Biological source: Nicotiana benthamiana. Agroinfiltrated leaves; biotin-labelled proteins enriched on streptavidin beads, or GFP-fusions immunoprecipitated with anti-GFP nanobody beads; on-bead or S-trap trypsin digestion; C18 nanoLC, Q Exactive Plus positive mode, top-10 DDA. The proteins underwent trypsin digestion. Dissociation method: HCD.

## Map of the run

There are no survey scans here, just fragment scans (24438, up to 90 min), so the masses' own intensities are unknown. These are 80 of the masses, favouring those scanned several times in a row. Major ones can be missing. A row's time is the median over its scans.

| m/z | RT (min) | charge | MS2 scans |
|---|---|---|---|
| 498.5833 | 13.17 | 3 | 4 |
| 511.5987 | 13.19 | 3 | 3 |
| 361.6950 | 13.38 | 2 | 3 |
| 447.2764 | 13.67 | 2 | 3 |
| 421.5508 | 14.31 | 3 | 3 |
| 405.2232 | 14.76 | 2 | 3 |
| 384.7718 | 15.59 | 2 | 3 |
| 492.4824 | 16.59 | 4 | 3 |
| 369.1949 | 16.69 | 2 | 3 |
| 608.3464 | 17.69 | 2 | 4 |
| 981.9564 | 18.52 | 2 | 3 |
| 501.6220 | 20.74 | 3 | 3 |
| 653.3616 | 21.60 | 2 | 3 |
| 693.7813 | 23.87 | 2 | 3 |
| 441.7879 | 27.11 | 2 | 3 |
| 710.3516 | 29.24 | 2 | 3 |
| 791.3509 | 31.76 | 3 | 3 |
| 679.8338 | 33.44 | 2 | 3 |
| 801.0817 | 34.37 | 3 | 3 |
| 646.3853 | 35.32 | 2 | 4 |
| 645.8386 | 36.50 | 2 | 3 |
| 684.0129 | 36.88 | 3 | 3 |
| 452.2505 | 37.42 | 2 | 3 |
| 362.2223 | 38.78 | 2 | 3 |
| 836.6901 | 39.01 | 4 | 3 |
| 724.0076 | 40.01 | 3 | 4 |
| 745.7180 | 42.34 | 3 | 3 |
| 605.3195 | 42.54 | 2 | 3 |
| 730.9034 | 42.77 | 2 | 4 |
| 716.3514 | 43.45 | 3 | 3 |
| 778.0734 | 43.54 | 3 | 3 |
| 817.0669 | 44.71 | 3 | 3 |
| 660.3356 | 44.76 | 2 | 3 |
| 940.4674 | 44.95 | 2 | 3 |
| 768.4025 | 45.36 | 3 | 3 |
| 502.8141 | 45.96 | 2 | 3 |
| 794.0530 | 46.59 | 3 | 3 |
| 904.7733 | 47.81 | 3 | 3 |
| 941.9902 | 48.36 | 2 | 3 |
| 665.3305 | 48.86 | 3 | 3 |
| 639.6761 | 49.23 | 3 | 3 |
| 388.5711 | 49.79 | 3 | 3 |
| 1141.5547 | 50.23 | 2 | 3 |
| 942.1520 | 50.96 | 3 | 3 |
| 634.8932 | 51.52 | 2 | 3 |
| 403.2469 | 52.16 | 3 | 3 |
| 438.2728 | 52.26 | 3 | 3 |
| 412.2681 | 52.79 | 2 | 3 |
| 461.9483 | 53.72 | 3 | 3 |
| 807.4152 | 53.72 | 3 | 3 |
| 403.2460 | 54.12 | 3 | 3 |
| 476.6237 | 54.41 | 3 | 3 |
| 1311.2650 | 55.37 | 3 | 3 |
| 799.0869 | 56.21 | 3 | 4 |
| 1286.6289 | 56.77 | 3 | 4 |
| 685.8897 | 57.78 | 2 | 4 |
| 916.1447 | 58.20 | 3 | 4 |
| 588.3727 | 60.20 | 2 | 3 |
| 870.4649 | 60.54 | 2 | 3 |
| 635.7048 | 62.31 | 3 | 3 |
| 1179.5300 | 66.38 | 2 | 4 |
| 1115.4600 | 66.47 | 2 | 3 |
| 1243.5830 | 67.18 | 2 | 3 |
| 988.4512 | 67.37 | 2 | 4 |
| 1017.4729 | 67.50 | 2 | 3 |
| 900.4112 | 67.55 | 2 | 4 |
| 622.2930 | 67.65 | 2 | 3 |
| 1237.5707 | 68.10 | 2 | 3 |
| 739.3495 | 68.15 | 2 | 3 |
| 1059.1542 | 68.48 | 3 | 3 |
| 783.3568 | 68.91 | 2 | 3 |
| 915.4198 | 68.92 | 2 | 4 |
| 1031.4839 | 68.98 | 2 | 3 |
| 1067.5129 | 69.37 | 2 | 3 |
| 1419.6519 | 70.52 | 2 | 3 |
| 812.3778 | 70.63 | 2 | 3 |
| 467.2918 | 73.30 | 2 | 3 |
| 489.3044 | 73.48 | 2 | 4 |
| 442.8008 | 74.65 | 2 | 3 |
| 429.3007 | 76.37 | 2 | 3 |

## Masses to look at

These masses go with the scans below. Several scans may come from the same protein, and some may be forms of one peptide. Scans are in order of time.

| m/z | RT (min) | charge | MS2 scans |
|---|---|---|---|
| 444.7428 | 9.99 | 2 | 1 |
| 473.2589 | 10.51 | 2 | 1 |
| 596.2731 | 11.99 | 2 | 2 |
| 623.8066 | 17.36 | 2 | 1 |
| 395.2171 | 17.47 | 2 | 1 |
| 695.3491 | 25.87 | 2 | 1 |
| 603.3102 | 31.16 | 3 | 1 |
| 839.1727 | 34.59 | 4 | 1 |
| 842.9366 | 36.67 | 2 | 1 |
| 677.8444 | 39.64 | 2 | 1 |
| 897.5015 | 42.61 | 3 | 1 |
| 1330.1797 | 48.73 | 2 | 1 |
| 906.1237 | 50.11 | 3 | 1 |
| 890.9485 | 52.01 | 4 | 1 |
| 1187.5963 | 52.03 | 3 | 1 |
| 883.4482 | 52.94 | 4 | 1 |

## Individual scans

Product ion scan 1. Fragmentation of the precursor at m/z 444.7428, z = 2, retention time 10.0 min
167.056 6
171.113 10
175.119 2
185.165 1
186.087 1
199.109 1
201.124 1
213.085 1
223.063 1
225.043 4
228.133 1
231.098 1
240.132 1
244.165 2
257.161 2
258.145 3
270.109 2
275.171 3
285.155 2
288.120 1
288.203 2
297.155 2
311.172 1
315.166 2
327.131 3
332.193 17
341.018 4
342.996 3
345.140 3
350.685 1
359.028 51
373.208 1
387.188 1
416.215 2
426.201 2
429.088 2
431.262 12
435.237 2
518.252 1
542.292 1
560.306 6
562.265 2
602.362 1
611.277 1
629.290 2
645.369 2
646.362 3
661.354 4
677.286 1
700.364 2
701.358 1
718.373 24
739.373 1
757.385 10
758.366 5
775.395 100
Candidate: IGGTEVGQK, 0.99
Fragment ions:
171.113: b(2)
186.087: GQ internal
213.085: TE-H2O internal
228.133: b(3)
231.098: TE internal
257.161: y(2)-H2O
258.145: y(2)-NH3
270.109: GTE-H2O internal
275.171: y(2)
285.155: VGQ internal
288.120: GTE internal
311.172: b(4)-H2O
315.166: y(3)-NH3
332.193: y(3)
345.140: GGTE internal
350.685: y(7)-H2O(2+)
387.188: GTEV internal
431.262: y(4)
542.292: y(5)-H2O
560.306: y(5)
661.354: y(6)
700.364: y(7)-H2O
718.373: y(7)
757.385: y(8)-H2O
758.366: y(8)-NH3
775.395: y(8)

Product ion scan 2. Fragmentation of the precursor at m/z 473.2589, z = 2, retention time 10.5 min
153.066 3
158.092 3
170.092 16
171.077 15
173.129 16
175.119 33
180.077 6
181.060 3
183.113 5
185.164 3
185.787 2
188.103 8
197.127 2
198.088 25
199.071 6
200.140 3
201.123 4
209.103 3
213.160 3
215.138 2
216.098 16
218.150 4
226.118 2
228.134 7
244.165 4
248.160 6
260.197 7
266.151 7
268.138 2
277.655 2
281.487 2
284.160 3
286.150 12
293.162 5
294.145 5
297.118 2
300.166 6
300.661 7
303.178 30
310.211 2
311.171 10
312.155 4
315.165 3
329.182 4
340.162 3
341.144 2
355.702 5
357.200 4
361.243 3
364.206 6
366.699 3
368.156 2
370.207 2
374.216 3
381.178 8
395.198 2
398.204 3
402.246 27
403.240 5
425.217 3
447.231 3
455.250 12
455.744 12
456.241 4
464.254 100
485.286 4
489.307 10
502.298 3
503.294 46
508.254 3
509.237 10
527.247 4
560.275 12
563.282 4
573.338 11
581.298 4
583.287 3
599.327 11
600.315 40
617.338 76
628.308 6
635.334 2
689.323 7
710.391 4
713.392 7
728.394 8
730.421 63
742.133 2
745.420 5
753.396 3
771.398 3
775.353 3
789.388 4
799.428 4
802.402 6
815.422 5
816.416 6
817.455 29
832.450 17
Candidate: QSLNTVQR, 0.99
Fragment ions:
158.092: y(1)-NH3
175.119: y(1)
188.103: a(2)
198.088: b(2)-H2O
199.071: b(2)-NH3
200.140: LN-CO internal
216.098: b(2)
228.134: LN internal
286.150: y(2)-NH3
300.166: y(5)-H2O(2+)
300.661: y(5)-NH3(2+)
303.178: y(2)
311.171: b(3)-H2O
312.155: b(3)-NH3
315.165: SLN internal
329.182: b(3)
357.200: y(6)-NH3(2+)
402.246: y(3)
425.217: b(4)-H2O
464.254: parent-H2O(2+)
485.286: y(4)-H2O
503.294: y(4)
527.247: b(5)-NH3
599.327: y(5)-H2O
600.315: y(5)-NH3
617.338: y(5)
713.392: y(6)-NH3
730.421: y(6)
753.396: b(7)-H2O
771.398: b(7)
817.455: y(7)
Further peaks fit a co-eluting peptide: LSQQGAITK, charge 2, m/z 473.27; its peaks: b(2) 201.123, y(2) 248.160, y(3) 361.243, y(5) 489.307, y(7) 745.420, b(8) 799.428, y(8) 832.450

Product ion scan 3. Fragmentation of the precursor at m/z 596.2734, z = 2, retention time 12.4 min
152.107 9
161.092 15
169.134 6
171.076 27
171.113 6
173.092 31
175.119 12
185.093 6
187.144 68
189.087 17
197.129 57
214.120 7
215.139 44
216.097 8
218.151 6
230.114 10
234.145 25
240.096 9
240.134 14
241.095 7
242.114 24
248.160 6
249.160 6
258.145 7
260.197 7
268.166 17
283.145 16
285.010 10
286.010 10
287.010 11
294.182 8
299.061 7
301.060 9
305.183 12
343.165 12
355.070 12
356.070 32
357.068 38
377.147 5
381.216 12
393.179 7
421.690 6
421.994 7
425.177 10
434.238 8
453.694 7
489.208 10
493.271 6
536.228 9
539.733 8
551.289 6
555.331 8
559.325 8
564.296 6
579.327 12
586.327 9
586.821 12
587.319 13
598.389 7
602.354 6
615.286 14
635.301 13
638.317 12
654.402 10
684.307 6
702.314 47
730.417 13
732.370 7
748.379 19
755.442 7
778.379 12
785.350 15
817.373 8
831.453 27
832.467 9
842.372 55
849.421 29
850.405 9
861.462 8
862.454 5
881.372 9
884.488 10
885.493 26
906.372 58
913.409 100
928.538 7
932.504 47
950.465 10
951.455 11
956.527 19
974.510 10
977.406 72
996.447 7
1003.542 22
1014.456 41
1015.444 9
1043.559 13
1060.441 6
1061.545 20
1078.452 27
Candidate: ITAGM[Oxidation]SSM[Oxidation]SFK, 0.99
Fragment ions:
187.144: a(2)
197.129: b(2)-H2O
215.139: b(2)
230.114: TAG internal
268.166: b(3)-H2O
294.182: y(2)
377.147: TAGM[Oxidation] internal
381.216: y(3)
393.179: y(7)-CH4SO(2+)
421.690: y(8)-CH4SO(2+)
425.177: y(7)(2+)
453.694: y(8)(2+)
489.208: y(9)(2+)
539.733: y(10)(2+)
615.286: y(5)
638.317: y(6)-CH4SO
684.307: y(6)-H2O
702.314: y(6)
785.350: y(7)-CH4SO
842.372: y(8)-CH4SO
906.372: y(8)
913.409: y(9)-CH4SO
977.406: y(9)
1014.456: y(10)-CH4SO
1060.441: y(10)-H2O
1078.452: y(10)

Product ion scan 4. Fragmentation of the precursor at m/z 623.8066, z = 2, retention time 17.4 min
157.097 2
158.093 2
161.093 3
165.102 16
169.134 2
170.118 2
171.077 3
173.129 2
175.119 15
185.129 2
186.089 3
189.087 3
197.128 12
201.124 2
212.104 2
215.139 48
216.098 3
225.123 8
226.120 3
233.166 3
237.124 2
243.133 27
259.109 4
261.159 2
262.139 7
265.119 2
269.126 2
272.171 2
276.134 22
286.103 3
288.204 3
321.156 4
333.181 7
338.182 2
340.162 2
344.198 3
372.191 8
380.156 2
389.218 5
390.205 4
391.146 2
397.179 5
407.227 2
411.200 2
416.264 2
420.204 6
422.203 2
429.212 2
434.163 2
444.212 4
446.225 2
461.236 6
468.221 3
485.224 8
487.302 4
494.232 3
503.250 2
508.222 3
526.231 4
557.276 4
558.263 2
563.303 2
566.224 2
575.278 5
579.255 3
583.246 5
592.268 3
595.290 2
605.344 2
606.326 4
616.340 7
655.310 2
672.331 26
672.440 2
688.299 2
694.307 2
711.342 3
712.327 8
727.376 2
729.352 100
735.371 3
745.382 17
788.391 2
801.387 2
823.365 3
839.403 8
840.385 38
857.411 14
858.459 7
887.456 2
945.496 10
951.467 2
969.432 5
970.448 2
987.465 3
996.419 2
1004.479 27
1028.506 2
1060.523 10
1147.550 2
Candidate: ELFQGPNQADK, 0.99
Fragment ions:
158.093: QG-CO internal
186.089: QG internal
212.104: PN internal
215.139: a(2)
225.123: b(2)-H2O
233.166: LF-CO internal
243.133: b(2)
261.159: LF internal
262.139: y(2)
269.126: GPN internal
276.134: FQ internal
333.181: y(3)
340.162: PNQ internal
372.191: b(3)-H2O
389.218: LFQ internal
390.205: b(3)
397.179: QGPN internal
411.200: PNQA internal
420.204: y(8)-H2O(2+)
429.212: y(8)(2+)
444.212: y(4)-NH3
461.236: y(4)
494.232: y(9)-NH3(2+)
557.276: b(5)-H2O
575.278: b(5)
655.310: b(6)-NH3
672.331: b(6)
711.342: y(7)-H2O
712.327: y(7)-NH3
729.352: y(7)
839.403: y(8)-H2O
840.385: y(8)-NH3
857.411: y(8)
1004.479: y(9)

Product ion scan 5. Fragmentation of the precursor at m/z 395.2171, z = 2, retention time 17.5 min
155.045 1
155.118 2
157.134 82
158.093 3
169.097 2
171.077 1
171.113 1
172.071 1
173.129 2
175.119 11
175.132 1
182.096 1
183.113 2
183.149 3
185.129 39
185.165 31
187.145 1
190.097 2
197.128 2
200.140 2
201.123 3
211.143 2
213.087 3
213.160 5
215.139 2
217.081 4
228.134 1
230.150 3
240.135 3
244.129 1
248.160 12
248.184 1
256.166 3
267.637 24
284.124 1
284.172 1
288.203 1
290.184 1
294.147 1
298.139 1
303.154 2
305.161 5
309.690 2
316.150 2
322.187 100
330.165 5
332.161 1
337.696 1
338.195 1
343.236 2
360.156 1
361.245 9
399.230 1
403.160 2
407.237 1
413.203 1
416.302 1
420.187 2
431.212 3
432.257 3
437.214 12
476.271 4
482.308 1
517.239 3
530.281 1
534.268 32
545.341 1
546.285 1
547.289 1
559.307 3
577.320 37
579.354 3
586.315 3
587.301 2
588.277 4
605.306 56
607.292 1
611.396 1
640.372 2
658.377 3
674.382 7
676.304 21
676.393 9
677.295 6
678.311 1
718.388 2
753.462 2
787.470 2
Candidate: AIAPDFR, 0.99
Fragment ions:
157.134: a(2)
158.093: y(1)-NH3
169.097: AP internal
175.119: y(1)
185.129: b(2)
213.087: PD internal
256.166: b(3)
267.637: y(4)(2+)
284.124: APD internal
294.147: y(5)-H2O(2+)
303.154: y(5)(2+)
305.161: y(2)-NH3
322.187: y(2)
360.156: PDF internal
420.187: y(3)-NH3
437.214: y(3)
517.239: y(4)-NH3
534.268: y(4)
588.277: y(5)-NH3
605.306: y(5)
718.388: y(6)

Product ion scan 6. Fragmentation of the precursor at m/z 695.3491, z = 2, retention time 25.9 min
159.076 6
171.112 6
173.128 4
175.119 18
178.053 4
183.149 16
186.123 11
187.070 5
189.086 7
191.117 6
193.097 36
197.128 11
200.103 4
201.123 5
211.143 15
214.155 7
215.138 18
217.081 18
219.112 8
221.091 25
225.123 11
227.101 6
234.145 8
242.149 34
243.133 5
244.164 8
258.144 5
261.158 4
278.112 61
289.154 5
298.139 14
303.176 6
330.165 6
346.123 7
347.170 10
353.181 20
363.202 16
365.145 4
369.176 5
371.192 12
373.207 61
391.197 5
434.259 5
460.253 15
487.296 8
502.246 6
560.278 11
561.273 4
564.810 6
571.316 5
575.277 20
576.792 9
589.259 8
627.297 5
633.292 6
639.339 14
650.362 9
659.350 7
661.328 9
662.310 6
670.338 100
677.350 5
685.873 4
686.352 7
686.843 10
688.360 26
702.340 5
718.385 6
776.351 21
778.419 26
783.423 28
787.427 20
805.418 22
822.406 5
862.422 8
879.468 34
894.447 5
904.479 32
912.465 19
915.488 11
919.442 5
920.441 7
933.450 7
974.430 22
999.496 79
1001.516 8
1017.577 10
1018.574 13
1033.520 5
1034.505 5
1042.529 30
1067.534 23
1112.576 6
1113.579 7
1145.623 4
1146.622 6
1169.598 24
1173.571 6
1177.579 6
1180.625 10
Candidate: GYGLSELPAEPEK, 0.99
Fragment ions:
193.097: a(2)
221.091: b(2)
258.144: y(2)-H2O
278.112: b(3)
298.139: PAE internal
330.165: LSE internal
363.202: a(4)
373.207: y(3)
391.197: b(4)
502.246: y(4)
576.792: y(11)-NH3(2+)
589.259: b(6)-H2O
670.338: y(6)
702.340: b(7)-H2O
783.423: y(7)
894.447: y(8)-H2O
912.465: y(8)
999.496: y(9)
1112.576: y(10)
1113.579: y(10) iso1
1169.598: y(11)

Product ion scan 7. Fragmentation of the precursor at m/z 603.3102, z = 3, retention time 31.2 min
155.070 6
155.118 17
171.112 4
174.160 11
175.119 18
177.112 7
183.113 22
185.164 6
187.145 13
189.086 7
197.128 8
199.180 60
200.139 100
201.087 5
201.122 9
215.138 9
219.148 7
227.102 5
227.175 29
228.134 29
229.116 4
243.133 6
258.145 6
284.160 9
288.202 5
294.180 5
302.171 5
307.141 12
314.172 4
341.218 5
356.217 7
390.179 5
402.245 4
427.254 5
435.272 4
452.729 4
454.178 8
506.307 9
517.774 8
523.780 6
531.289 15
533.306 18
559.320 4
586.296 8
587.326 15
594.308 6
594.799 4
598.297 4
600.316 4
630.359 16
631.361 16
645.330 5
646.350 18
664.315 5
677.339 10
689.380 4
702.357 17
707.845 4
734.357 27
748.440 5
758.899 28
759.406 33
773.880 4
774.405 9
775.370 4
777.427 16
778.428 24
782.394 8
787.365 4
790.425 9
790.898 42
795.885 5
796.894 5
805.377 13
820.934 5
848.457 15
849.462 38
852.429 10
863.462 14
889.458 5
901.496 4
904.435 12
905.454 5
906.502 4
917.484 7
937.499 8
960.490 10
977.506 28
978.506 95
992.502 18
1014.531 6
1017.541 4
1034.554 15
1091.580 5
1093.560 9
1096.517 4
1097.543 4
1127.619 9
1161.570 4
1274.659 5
Candidate: NILNGTVFREPIM[Oxidation]C[Carbamidomethyl]K, 0.99
Fragment ions:
200.139: a(2)
228.134: b(2)
258.145: GTV internal
307.141: y(2)
341.218: b(3)
390.179: y(3)-CH4SO
454.178: y(3)
598.297: y(9)(2+)
600.316: y(5)-CH4SO
664.315: y(5)
677.339: y(11)(2+)
702.357: y(12)-CH4SO(2+)
734.357: y(12)(2+)
758.899: y(13)-CH4SO(2+)
759.406: y(13)-CH4SO(2+) iso1
790.898: y(13)(2+)
1096.517: y(8)

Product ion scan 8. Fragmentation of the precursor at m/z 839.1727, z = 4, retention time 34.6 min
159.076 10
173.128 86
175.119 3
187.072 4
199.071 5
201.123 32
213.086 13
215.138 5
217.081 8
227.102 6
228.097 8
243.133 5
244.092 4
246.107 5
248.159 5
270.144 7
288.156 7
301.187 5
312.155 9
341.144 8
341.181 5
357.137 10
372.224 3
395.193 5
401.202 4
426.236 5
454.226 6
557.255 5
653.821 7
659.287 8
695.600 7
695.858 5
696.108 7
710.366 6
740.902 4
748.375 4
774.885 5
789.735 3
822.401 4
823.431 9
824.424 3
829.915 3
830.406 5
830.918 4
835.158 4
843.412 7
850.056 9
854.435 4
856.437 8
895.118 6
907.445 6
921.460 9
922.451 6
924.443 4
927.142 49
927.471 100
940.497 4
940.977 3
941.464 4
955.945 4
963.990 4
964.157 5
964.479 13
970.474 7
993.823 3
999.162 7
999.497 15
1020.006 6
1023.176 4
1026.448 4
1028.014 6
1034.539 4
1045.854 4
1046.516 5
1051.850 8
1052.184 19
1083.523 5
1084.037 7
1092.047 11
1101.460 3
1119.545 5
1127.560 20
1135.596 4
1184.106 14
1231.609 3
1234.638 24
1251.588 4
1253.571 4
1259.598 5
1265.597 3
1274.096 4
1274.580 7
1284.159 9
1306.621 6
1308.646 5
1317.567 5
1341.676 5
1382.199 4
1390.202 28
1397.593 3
Candidate: TVSASEPDVTLAQQIQHEIPRENFSAEQTK, 0.99
Fragment ions:
159.076: SA internal
173.128: a(2)
199.071: SE-H2O internal
201.123: b(2)
213.086: PD internal
215.138: TL internal
217.081: SE internal
227.102: EP internal
228.097: SAS-H2O internal
243.133: EI internal
244.092: EN internal
246.107: SAS internal
248.159: y(2)
270.144: b(3)-H2O
288.156: b(3)
312.155: PDV internal
341.181: b(4)-H2O
557.255: b(6)-H2O
653.821: y(11)(2+)
710.366: y(12)(2+)
774.885: y(13)(2+)
789.735: y(20)(3+)
823.431: y(21)(3+)
843.412: y(14)(2+)
856.437: y(22)(3+)
907.445: y(15)(2+)
924.443: y(8)
927.142: y(24)(3+)
927.471: y(24)(3+) iso1
963.990: y(16)(2+)
999.162: y(26)(3+)
999.497: y(26)(3+) iso1
1028.014: y(17)(2+)
1051.850: y(28)(3+)
1052.184: y(28)(3+) iso1
1083.523: y(18)-NH3(2+)
1092.047: y(18)(2+)
1127.560: y(19)(2+)
1184.106: y(20)(2+)
1234.638: y(21)(2+)
1284.159: y(22)(2+)
1306.621: y(11)
1341.676: y(23)(2+)
1390.202: y(24)(2+)

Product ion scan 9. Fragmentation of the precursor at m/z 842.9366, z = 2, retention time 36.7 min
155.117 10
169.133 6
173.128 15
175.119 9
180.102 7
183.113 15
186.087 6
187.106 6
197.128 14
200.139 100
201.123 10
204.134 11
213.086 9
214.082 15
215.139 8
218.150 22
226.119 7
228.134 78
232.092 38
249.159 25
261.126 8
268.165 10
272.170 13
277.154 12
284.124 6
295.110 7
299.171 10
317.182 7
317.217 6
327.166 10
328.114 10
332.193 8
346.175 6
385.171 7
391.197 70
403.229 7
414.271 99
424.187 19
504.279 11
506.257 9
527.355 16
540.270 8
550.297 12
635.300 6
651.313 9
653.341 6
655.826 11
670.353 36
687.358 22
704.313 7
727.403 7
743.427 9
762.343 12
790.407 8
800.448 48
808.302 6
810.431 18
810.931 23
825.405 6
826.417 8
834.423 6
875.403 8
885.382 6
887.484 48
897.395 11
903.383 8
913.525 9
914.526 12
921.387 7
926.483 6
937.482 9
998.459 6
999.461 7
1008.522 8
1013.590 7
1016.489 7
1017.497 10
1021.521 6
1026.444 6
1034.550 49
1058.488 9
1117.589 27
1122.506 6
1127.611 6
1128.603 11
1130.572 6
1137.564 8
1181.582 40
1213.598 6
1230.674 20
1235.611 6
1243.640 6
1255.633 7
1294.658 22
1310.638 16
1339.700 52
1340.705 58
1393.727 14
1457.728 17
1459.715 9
Candidate: NIYIM[Oxidation]FSGSELPVAK, 0.99
Fragment ions:
169.133: PV-CO internal
197.128: PV internal
200.139: a(2)
201.123: y(2)-NH3
214.082: SGS-H2O internal
218.150: y(2)
228.134: b(2)
232.092: SGS internal
249.159: IY-CO internal
261.126: IM[Oxidation] internal
268.165: PVA internal
277.154: IY internal
295.110: M[Oxidation]F internal
317.217: y(3)
391.197: b(3)
414.271: y(4)
424.187: YIM[Oxidation] internal
504.279: b(4)
527.355: y(5)
651.313: b(5)
743.427: y(7)
800.448: y(8)
810.931: parent-CH4SO(2+)
834.423: parent-NH3(2+)
887.484: y(9)
1034.550: y(10)
1117.589: y(11)-CH4SO
1181.582: y(11)
1230.674: y(12)-CH4SO
1294.658: y(12)
1393.727: y(13)-CH4SO
1457.728: y(13)
Further peaks fit a co-eluting peptide: ISM[Oxidation]SEEDLLNAPGETYSVTLSEK, charge 3, m/z 843.73; its peaks: b(7) 808.302, b(8) 921.387, y(8) 926.483, y(11) 1213.598, y(12) 1310.638

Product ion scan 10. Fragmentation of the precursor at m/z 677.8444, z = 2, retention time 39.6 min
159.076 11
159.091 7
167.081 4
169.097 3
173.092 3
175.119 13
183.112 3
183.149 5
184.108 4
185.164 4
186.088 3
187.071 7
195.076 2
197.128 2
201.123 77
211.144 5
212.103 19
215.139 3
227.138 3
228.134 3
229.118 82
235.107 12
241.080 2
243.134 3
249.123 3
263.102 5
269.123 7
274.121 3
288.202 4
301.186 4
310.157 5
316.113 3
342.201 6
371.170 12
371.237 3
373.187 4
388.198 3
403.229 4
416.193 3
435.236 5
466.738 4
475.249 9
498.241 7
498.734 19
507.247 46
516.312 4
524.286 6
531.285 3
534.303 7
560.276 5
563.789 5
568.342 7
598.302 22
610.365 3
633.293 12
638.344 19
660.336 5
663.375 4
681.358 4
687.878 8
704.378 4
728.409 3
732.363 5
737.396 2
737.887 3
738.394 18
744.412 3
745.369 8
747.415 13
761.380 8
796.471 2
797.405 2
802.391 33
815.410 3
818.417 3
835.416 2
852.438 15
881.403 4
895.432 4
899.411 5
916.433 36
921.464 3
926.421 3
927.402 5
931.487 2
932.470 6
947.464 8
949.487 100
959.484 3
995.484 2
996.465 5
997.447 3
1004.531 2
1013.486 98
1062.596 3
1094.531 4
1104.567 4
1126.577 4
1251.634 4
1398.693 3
Candidate: DLIPNGFYM[Oxidation]LR, 0.50; DLLPNGFYM[Oxidation]LR, 0.50
Fragment ions for the leading candidate:
175.119: y(1)
183.149: IP-CO internal
184.108: PN-CO internal
201.123: a(2)
211.144: IP internal
212.103: PN internal
229.118: b(2)
269.123: PNG internal
288.202: y(2)
342.201: b(3)
371.237: y(3)-CH4SO
373.187: y(5)(2+)
416.193: PNGF internal
435.236: y(3)
475.249: y(8)-CH4SO(2+)
498.734: y(8)-NH3(2+)
507.247: y(8)(2+)
534.303: y(4)-CH4SO
563.789: y(9)(2+)
598.302: y(4)
738.394: y(6)-CH4SO
745.369: y(5)
802.391: y(6)
852.438: y(7)-CH4SO
899.411: y(7)-NH3
916.433: y(7)
949.487: y(8)-CH4SO
996.465: y(8)-NH3
1013.486: y(8)
1126.577: y(9)

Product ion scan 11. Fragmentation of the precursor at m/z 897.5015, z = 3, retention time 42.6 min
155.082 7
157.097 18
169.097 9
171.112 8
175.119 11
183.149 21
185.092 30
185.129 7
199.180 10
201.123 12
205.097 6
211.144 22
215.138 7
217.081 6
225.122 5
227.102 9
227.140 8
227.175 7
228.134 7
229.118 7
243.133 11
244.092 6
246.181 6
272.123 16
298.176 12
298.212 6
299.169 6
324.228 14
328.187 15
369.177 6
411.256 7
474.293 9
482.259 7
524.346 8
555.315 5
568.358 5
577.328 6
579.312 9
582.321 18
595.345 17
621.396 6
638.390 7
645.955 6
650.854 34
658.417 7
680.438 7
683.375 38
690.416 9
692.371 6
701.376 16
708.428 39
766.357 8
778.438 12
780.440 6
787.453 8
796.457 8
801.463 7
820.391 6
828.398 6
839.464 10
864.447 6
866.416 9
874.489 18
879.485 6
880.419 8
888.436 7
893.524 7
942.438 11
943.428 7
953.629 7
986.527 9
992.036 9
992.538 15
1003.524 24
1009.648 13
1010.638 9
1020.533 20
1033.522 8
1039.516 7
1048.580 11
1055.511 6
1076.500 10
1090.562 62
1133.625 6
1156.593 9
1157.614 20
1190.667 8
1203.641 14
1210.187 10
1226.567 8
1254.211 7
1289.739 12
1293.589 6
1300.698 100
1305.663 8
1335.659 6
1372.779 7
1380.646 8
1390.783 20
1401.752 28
Candidate: SPSPLLLPAKDAVTPLSESEAIDLVK, 0.99
Fragment ions:
157.097: a(2)
169.097: PA internal
171.112: AV internal
183.149: PL-CO internal
185.092: b(2)
185.129: AI internal
199.180: LL-CO internal
201.123: VT internal
211.144: PL internal
217.081: SE internal
227.175: LL internal
229.118: ID internal
246.181: y(2)
272.123: b(3)
298.176: SPL internal
324.228: PLL internal
328.187: DLV internal
369.177: b(4)
474.293: y(4)
482.259: b(5)
577.328: b(6)-H2O
582.321: PAKDAV internal
595.345: b(6)
621.396: PSPLLL internal
650.854: y(12)(2+)
658.417: y(6)
690.416: b(7)-H2O
692.371: y(13)-H2O(2+)
701.376: y(13)(2+)
708.428: b(7)
787.453: y(7)
874.489: y(8)
992.036: y(19)(2+)
992.538: y(19)(2+) iso1
1003.524: y(9)
1048.580: y(20)(2+)
1090.562: y(10)
1157.614: b(23)-H2O(2+)
1190.667: b(12)
1203.641: y(11)
1210.187: y(23)(2+)
1289.739: b(13)
1300.698: y(12)
1372.779: b(14)-H2O
1390.783: b(14)
1401.752: y(13)

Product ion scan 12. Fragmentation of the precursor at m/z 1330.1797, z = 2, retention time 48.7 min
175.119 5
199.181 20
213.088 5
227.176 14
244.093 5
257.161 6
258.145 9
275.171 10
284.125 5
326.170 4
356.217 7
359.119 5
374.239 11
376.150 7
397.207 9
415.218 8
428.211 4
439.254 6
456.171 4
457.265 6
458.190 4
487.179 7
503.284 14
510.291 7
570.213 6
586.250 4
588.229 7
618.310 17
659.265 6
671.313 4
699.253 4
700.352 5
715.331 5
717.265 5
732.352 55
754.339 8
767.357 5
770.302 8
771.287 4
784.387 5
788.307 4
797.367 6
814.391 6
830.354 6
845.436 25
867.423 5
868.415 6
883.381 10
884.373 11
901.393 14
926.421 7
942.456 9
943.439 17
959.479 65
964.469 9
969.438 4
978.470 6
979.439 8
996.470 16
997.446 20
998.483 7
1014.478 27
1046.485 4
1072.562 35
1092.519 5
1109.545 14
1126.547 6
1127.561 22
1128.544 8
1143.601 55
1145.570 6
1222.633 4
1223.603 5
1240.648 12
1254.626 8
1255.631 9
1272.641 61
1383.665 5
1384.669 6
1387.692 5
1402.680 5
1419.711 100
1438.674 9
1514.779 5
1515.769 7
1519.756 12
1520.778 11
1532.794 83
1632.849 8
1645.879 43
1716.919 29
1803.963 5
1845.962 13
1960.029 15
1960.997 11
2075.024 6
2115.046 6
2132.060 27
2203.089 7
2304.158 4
Candidate: IIETAGDNEALLFEALNINDEVQK, 0.99
Fragment ions:
199.181: a(2)
227.176: b(2)
244.093: NE internal
257.161: y(2)-H2O
258.145: y(2)-NH3
275.171: y(2)
356.217: b(3)
359.119: DNE internal
374.239: y(3)
415.218: IETA internal
428.211: NEAL internal
439.254: b(4)-H2O
457.265: b(4)
458.190: NDEV internal
503.284: y(4)
510.291: b(5)-H2O
618.310: y(5)
700.352: b(7)
715.331: y(6)-NH3
732.352: y(6)
797.367: b(8)-NH3
814.391: b(8)
845.436: y(7)
942.456: y(8)-NH3
943.439: b(9)
959.479: y(8)
996.470: b(10)-H2O
997.446: b(10)-NH3
1014.478: b(10)
1072.562: y(9)
1109.545: b(11)-H2O
1127.561: b(11)
1143.601: y(10)
1222.633: b(12)-H2O
1223.603: b(12)-NH3
1240.648: b(12)
1254.626: y(11)-H2O
1255.631: y(11)-H2O iso1
1272.641: y(11)
1402.680: y(12)-NH3
1419.711: y(12)
1514.779: y(13)-H2O
1515.769: y(13)-NH3
1532.794: y(13)
1645.879: y(14)
1716.919: y(15)
1845.962: y(16)
2075.024: y(18)
2132.060: y(19)
2203.089: y(20)
2304.158: y(21)

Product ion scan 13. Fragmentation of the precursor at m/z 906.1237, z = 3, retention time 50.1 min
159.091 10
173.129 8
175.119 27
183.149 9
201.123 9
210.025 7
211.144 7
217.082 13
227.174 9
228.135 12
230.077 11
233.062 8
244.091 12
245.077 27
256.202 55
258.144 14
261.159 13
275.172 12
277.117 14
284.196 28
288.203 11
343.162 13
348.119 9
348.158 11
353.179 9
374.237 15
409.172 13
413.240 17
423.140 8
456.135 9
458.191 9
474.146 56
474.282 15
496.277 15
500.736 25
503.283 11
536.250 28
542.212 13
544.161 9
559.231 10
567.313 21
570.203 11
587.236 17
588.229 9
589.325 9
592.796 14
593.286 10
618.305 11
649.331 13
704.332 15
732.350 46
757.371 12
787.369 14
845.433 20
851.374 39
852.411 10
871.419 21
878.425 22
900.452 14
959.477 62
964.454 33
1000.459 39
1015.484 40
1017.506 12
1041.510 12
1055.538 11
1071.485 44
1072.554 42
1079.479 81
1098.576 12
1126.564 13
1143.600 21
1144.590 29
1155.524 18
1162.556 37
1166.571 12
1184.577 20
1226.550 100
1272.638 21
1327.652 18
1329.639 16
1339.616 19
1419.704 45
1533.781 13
Candidate: [Carbamidomethyl]-IIETAGDNEALLFEALNINDEVQK, 0.35; IIE[Carbamidomethyl]TAGDNEALLFEALNINDEVQK, 0.15
Fragment ions for the leading candidate:
244.091: AGD internal
256.202: a(2)
258.144: y(2)-NH3
275.172: y(2)
284.196: b(2)
343.162: IND internal
374.237: y(3)
413.240: b(3)
458.191: NDEV internal
496.277: b(4)-H2O
503.283: y(4)
567.313: b(5)-H2O
618.305: y(5)
732.350: y(6)
757.371: b(7)
845.433: y(7)
871.419: b(8)
900.452: parent-NH3(3+)
959.477: y(8)
1000.459: b(9)
1055.538: y(9)-NH3
1071.485: b(10)
1072.554: y(9)
1126.564: y(10)-NH3
1143.600: y(10)
1166.571: b(11)-H2O
1184.577: b(11)
1272.638: y(11)
1419.704: y(12)

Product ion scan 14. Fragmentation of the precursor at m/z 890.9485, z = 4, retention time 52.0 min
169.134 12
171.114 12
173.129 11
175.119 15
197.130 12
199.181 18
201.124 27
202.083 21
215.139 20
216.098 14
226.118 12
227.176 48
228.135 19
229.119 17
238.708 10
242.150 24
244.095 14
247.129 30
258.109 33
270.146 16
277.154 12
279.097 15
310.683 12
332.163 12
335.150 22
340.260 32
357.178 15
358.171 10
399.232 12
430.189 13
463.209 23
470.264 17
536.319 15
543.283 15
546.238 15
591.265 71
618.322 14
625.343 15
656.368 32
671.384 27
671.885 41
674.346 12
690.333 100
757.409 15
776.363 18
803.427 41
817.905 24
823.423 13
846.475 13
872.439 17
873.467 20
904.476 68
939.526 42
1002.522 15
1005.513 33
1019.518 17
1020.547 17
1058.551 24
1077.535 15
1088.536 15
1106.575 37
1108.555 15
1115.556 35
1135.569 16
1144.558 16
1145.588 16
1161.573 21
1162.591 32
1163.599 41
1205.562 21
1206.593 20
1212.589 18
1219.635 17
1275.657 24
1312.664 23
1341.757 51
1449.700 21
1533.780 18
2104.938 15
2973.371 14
Candidate: NSVELLTTVLSSSPQQDALQDDLTTTLVQQC[Carbamidomethyl]R, 0.99
Fragment ions:
175.119: y(1)
202.083: b(2)
335.150: y(2)
357.178: LQD internal
430.189: b(4)
463.209: y(3)
543.283: b(5)
591.265: y(4)
656.368: b(6)
690.333: y(5)
757.409: b(7)
803.427: y(6)
872.439: y(15)-H2O(2+)
904.476: y(7)
939.526: b(9)-H2O
1005.513: y(8)
1088.536: y(9)-H2O
1106.575: y(9)
1115.556: y(19)(2+)
1219.635: y(10)
1449.700: y(12)

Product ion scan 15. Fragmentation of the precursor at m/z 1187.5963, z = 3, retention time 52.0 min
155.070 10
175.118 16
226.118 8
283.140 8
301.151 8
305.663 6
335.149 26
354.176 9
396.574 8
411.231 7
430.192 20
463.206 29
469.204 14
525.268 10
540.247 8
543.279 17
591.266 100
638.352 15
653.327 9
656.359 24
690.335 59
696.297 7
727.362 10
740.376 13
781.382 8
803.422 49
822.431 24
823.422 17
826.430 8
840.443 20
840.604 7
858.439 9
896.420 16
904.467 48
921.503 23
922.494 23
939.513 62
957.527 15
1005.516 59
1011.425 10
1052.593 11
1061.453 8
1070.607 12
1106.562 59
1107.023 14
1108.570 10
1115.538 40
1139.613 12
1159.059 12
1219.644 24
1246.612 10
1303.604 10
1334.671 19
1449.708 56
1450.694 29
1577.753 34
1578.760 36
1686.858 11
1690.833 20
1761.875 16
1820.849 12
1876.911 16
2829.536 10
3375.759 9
The same neutral mass as scan 14, in a different charge state and at about the same time. Shared peaks include that scan's y(5), y(6), y(7), y(8), y(9), y(10), y(12) and y(19)(2+).
Candidate: NSVELLTTVLSSSPQQDALQDDLTTTLVQQC[Carbamidomethyl]R, 0.99
Fragment ions:
175.118: y(1)
226.118: PQ internal
283.140: b(3)-H2O
301.151: b(3)
335.149: y(2)
354.176: PQQ internal
430.192: b(4)
463.206: y(3)
469.204: PQQD internal
525.268: b(5)-H2O
543.279: b(5)
591.266: y(4)
638.352: b(6)-H2O
653.327: PQQDAL internal
656.359: b(6)
690.335: y(5)
740.376: b(7)-NH3
803.422: y(6)
840.443: b(8)-H2O
904.467: y(7)
939.513: b(9)-H2O
957.527: b(9)
1005.516: y(8)
1052.593: b(10)-H2O
1070.607: b(10)
1106.562: y(9)
1107.023: y(19)-NH3(2+)
1115.538: y(19)(2+)
1159.059: y(20)(2+)
1219.644: y(10)
1334.671: y(11)
1449.708: y(12)
1577.753: y(13)
1578.760: y(13) iso1
1690.833: y(14)
1761.875: y(15)
1876.911: y(16)

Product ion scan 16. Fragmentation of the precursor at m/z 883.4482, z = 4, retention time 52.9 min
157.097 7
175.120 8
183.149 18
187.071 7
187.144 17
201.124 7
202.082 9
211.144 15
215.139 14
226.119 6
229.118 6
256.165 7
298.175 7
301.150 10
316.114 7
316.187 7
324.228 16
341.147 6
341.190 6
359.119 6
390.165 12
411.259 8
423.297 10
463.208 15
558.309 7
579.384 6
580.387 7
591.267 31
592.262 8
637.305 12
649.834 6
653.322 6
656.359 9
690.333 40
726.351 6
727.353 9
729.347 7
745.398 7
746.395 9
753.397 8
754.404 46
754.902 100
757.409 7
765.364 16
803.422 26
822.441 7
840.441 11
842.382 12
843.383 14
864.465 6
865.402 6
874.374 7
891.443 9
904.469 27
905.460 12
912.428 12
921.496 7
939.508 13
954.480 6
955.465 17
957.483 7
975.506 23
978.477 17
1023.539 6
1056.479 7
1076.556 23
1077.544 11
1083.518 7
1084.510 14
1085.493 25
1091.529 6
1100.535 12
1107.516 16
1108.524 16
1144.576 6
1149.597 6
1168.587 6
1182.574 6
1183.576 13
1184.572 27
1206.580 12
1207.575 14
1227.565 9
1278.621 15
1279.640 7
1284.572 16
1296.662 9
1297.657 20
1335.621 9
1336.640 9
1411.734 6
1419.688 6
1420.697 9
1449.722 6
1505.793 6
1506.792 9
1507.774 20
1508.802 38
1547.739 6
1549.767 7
Candidate: no confident match

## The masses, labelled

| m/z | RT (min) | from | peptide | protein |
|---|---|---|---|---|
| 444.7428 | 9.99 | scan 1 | IGGTEVGQK | TOM1-like protein 2 (A0A1S4CDB0) |
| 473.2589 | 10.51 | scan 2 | QSLNTVQR | TOM1-like protein 2 (A0A1S4CDB0) |
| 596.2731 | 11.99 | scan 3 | ITAGM[Oxidation]SSM[Oxidation]SFK | TOM1-like protein 2 (A0A1S4CDB0) |
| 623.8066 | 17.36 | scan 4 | ELFQGPNQADK | TOM1-like protein 2 (A0A1S4CDB0) |
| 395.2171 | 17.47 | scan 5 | AIAPDFR | EH1.1 |
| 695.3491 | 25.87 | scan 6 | GYGLSELPAEPEK | EH1.1 |
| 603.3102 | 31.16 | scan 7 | NILNGTVFREPIM[Oxidation]C[Carbamidomethyl]K | Isocitrate dehydrogenase [NADP] (P50218) |
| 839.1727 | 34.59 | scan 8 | TVSASEPDVTLAQQIQHEIPRENFSAEQTK | TOM1-like protein 2 (A0A1S4CDB0) |
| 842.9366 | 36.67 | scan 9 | NIYIM[Oxidation]FSGSELPVAK | EH1.1 |
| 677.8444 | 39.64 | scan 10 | DLIPNGFYM[Oxidation]LR (I or L uncertain) | EH1.1 |
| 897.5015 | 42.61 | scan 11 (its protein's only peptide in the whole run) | SPSPLLLPAKDAVTPLSESEAIDLVK | Proteasome subunit beta (A0A1U7Y976) (rests on one peptide) |
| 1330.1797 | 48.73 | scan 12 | IIETAGDNEALLFEALNINDEVQK | TOM1-like protein 2 (A0A1S4CDB0) |
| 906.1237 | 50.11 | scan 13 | [Carbamidomethyl]-IIETAGDNEALLFEALNINDEVQK (only a guess) | TOM1-like protein 2 (A0A1S4CDB0), if the peptide is right |
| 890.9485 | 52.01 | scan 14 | NSVELLTTVLSSSPQQDALQDDLTTTLVQQC[Carbamidomethyl]R | TOM1-like protein 2 (A0A1S4CDB0) |
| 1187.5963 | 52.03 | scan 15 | NSVELLTTVLSSSPQQDALQDDLTTTLVQQC[Carbamidomethyl]R | TOM1-like protein 2 (A0A1S4CDB0) |
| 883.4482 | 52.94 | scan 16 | unlabelled | - |

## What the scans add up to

- Scans 1, 2, 3, 4, 8, 12, 14 and 15: 7 peptides of TOM1-like protein 2 (LOC107817777, A0A1S4CDB0, Nicotiana tabacum). These scans cover residues 19-38, 41-51, 200-229 and 237-300 of its 395 residues. Scan 13 may belong here too.
- Scans 5, 6, 9 and 10: 4 peptides of Epoxide hydrolase (EH1.1, T1VY78, Nicotiana benthamiana). These scans cover residues 54-73, 139-149 and 171-185 of its 311 residues.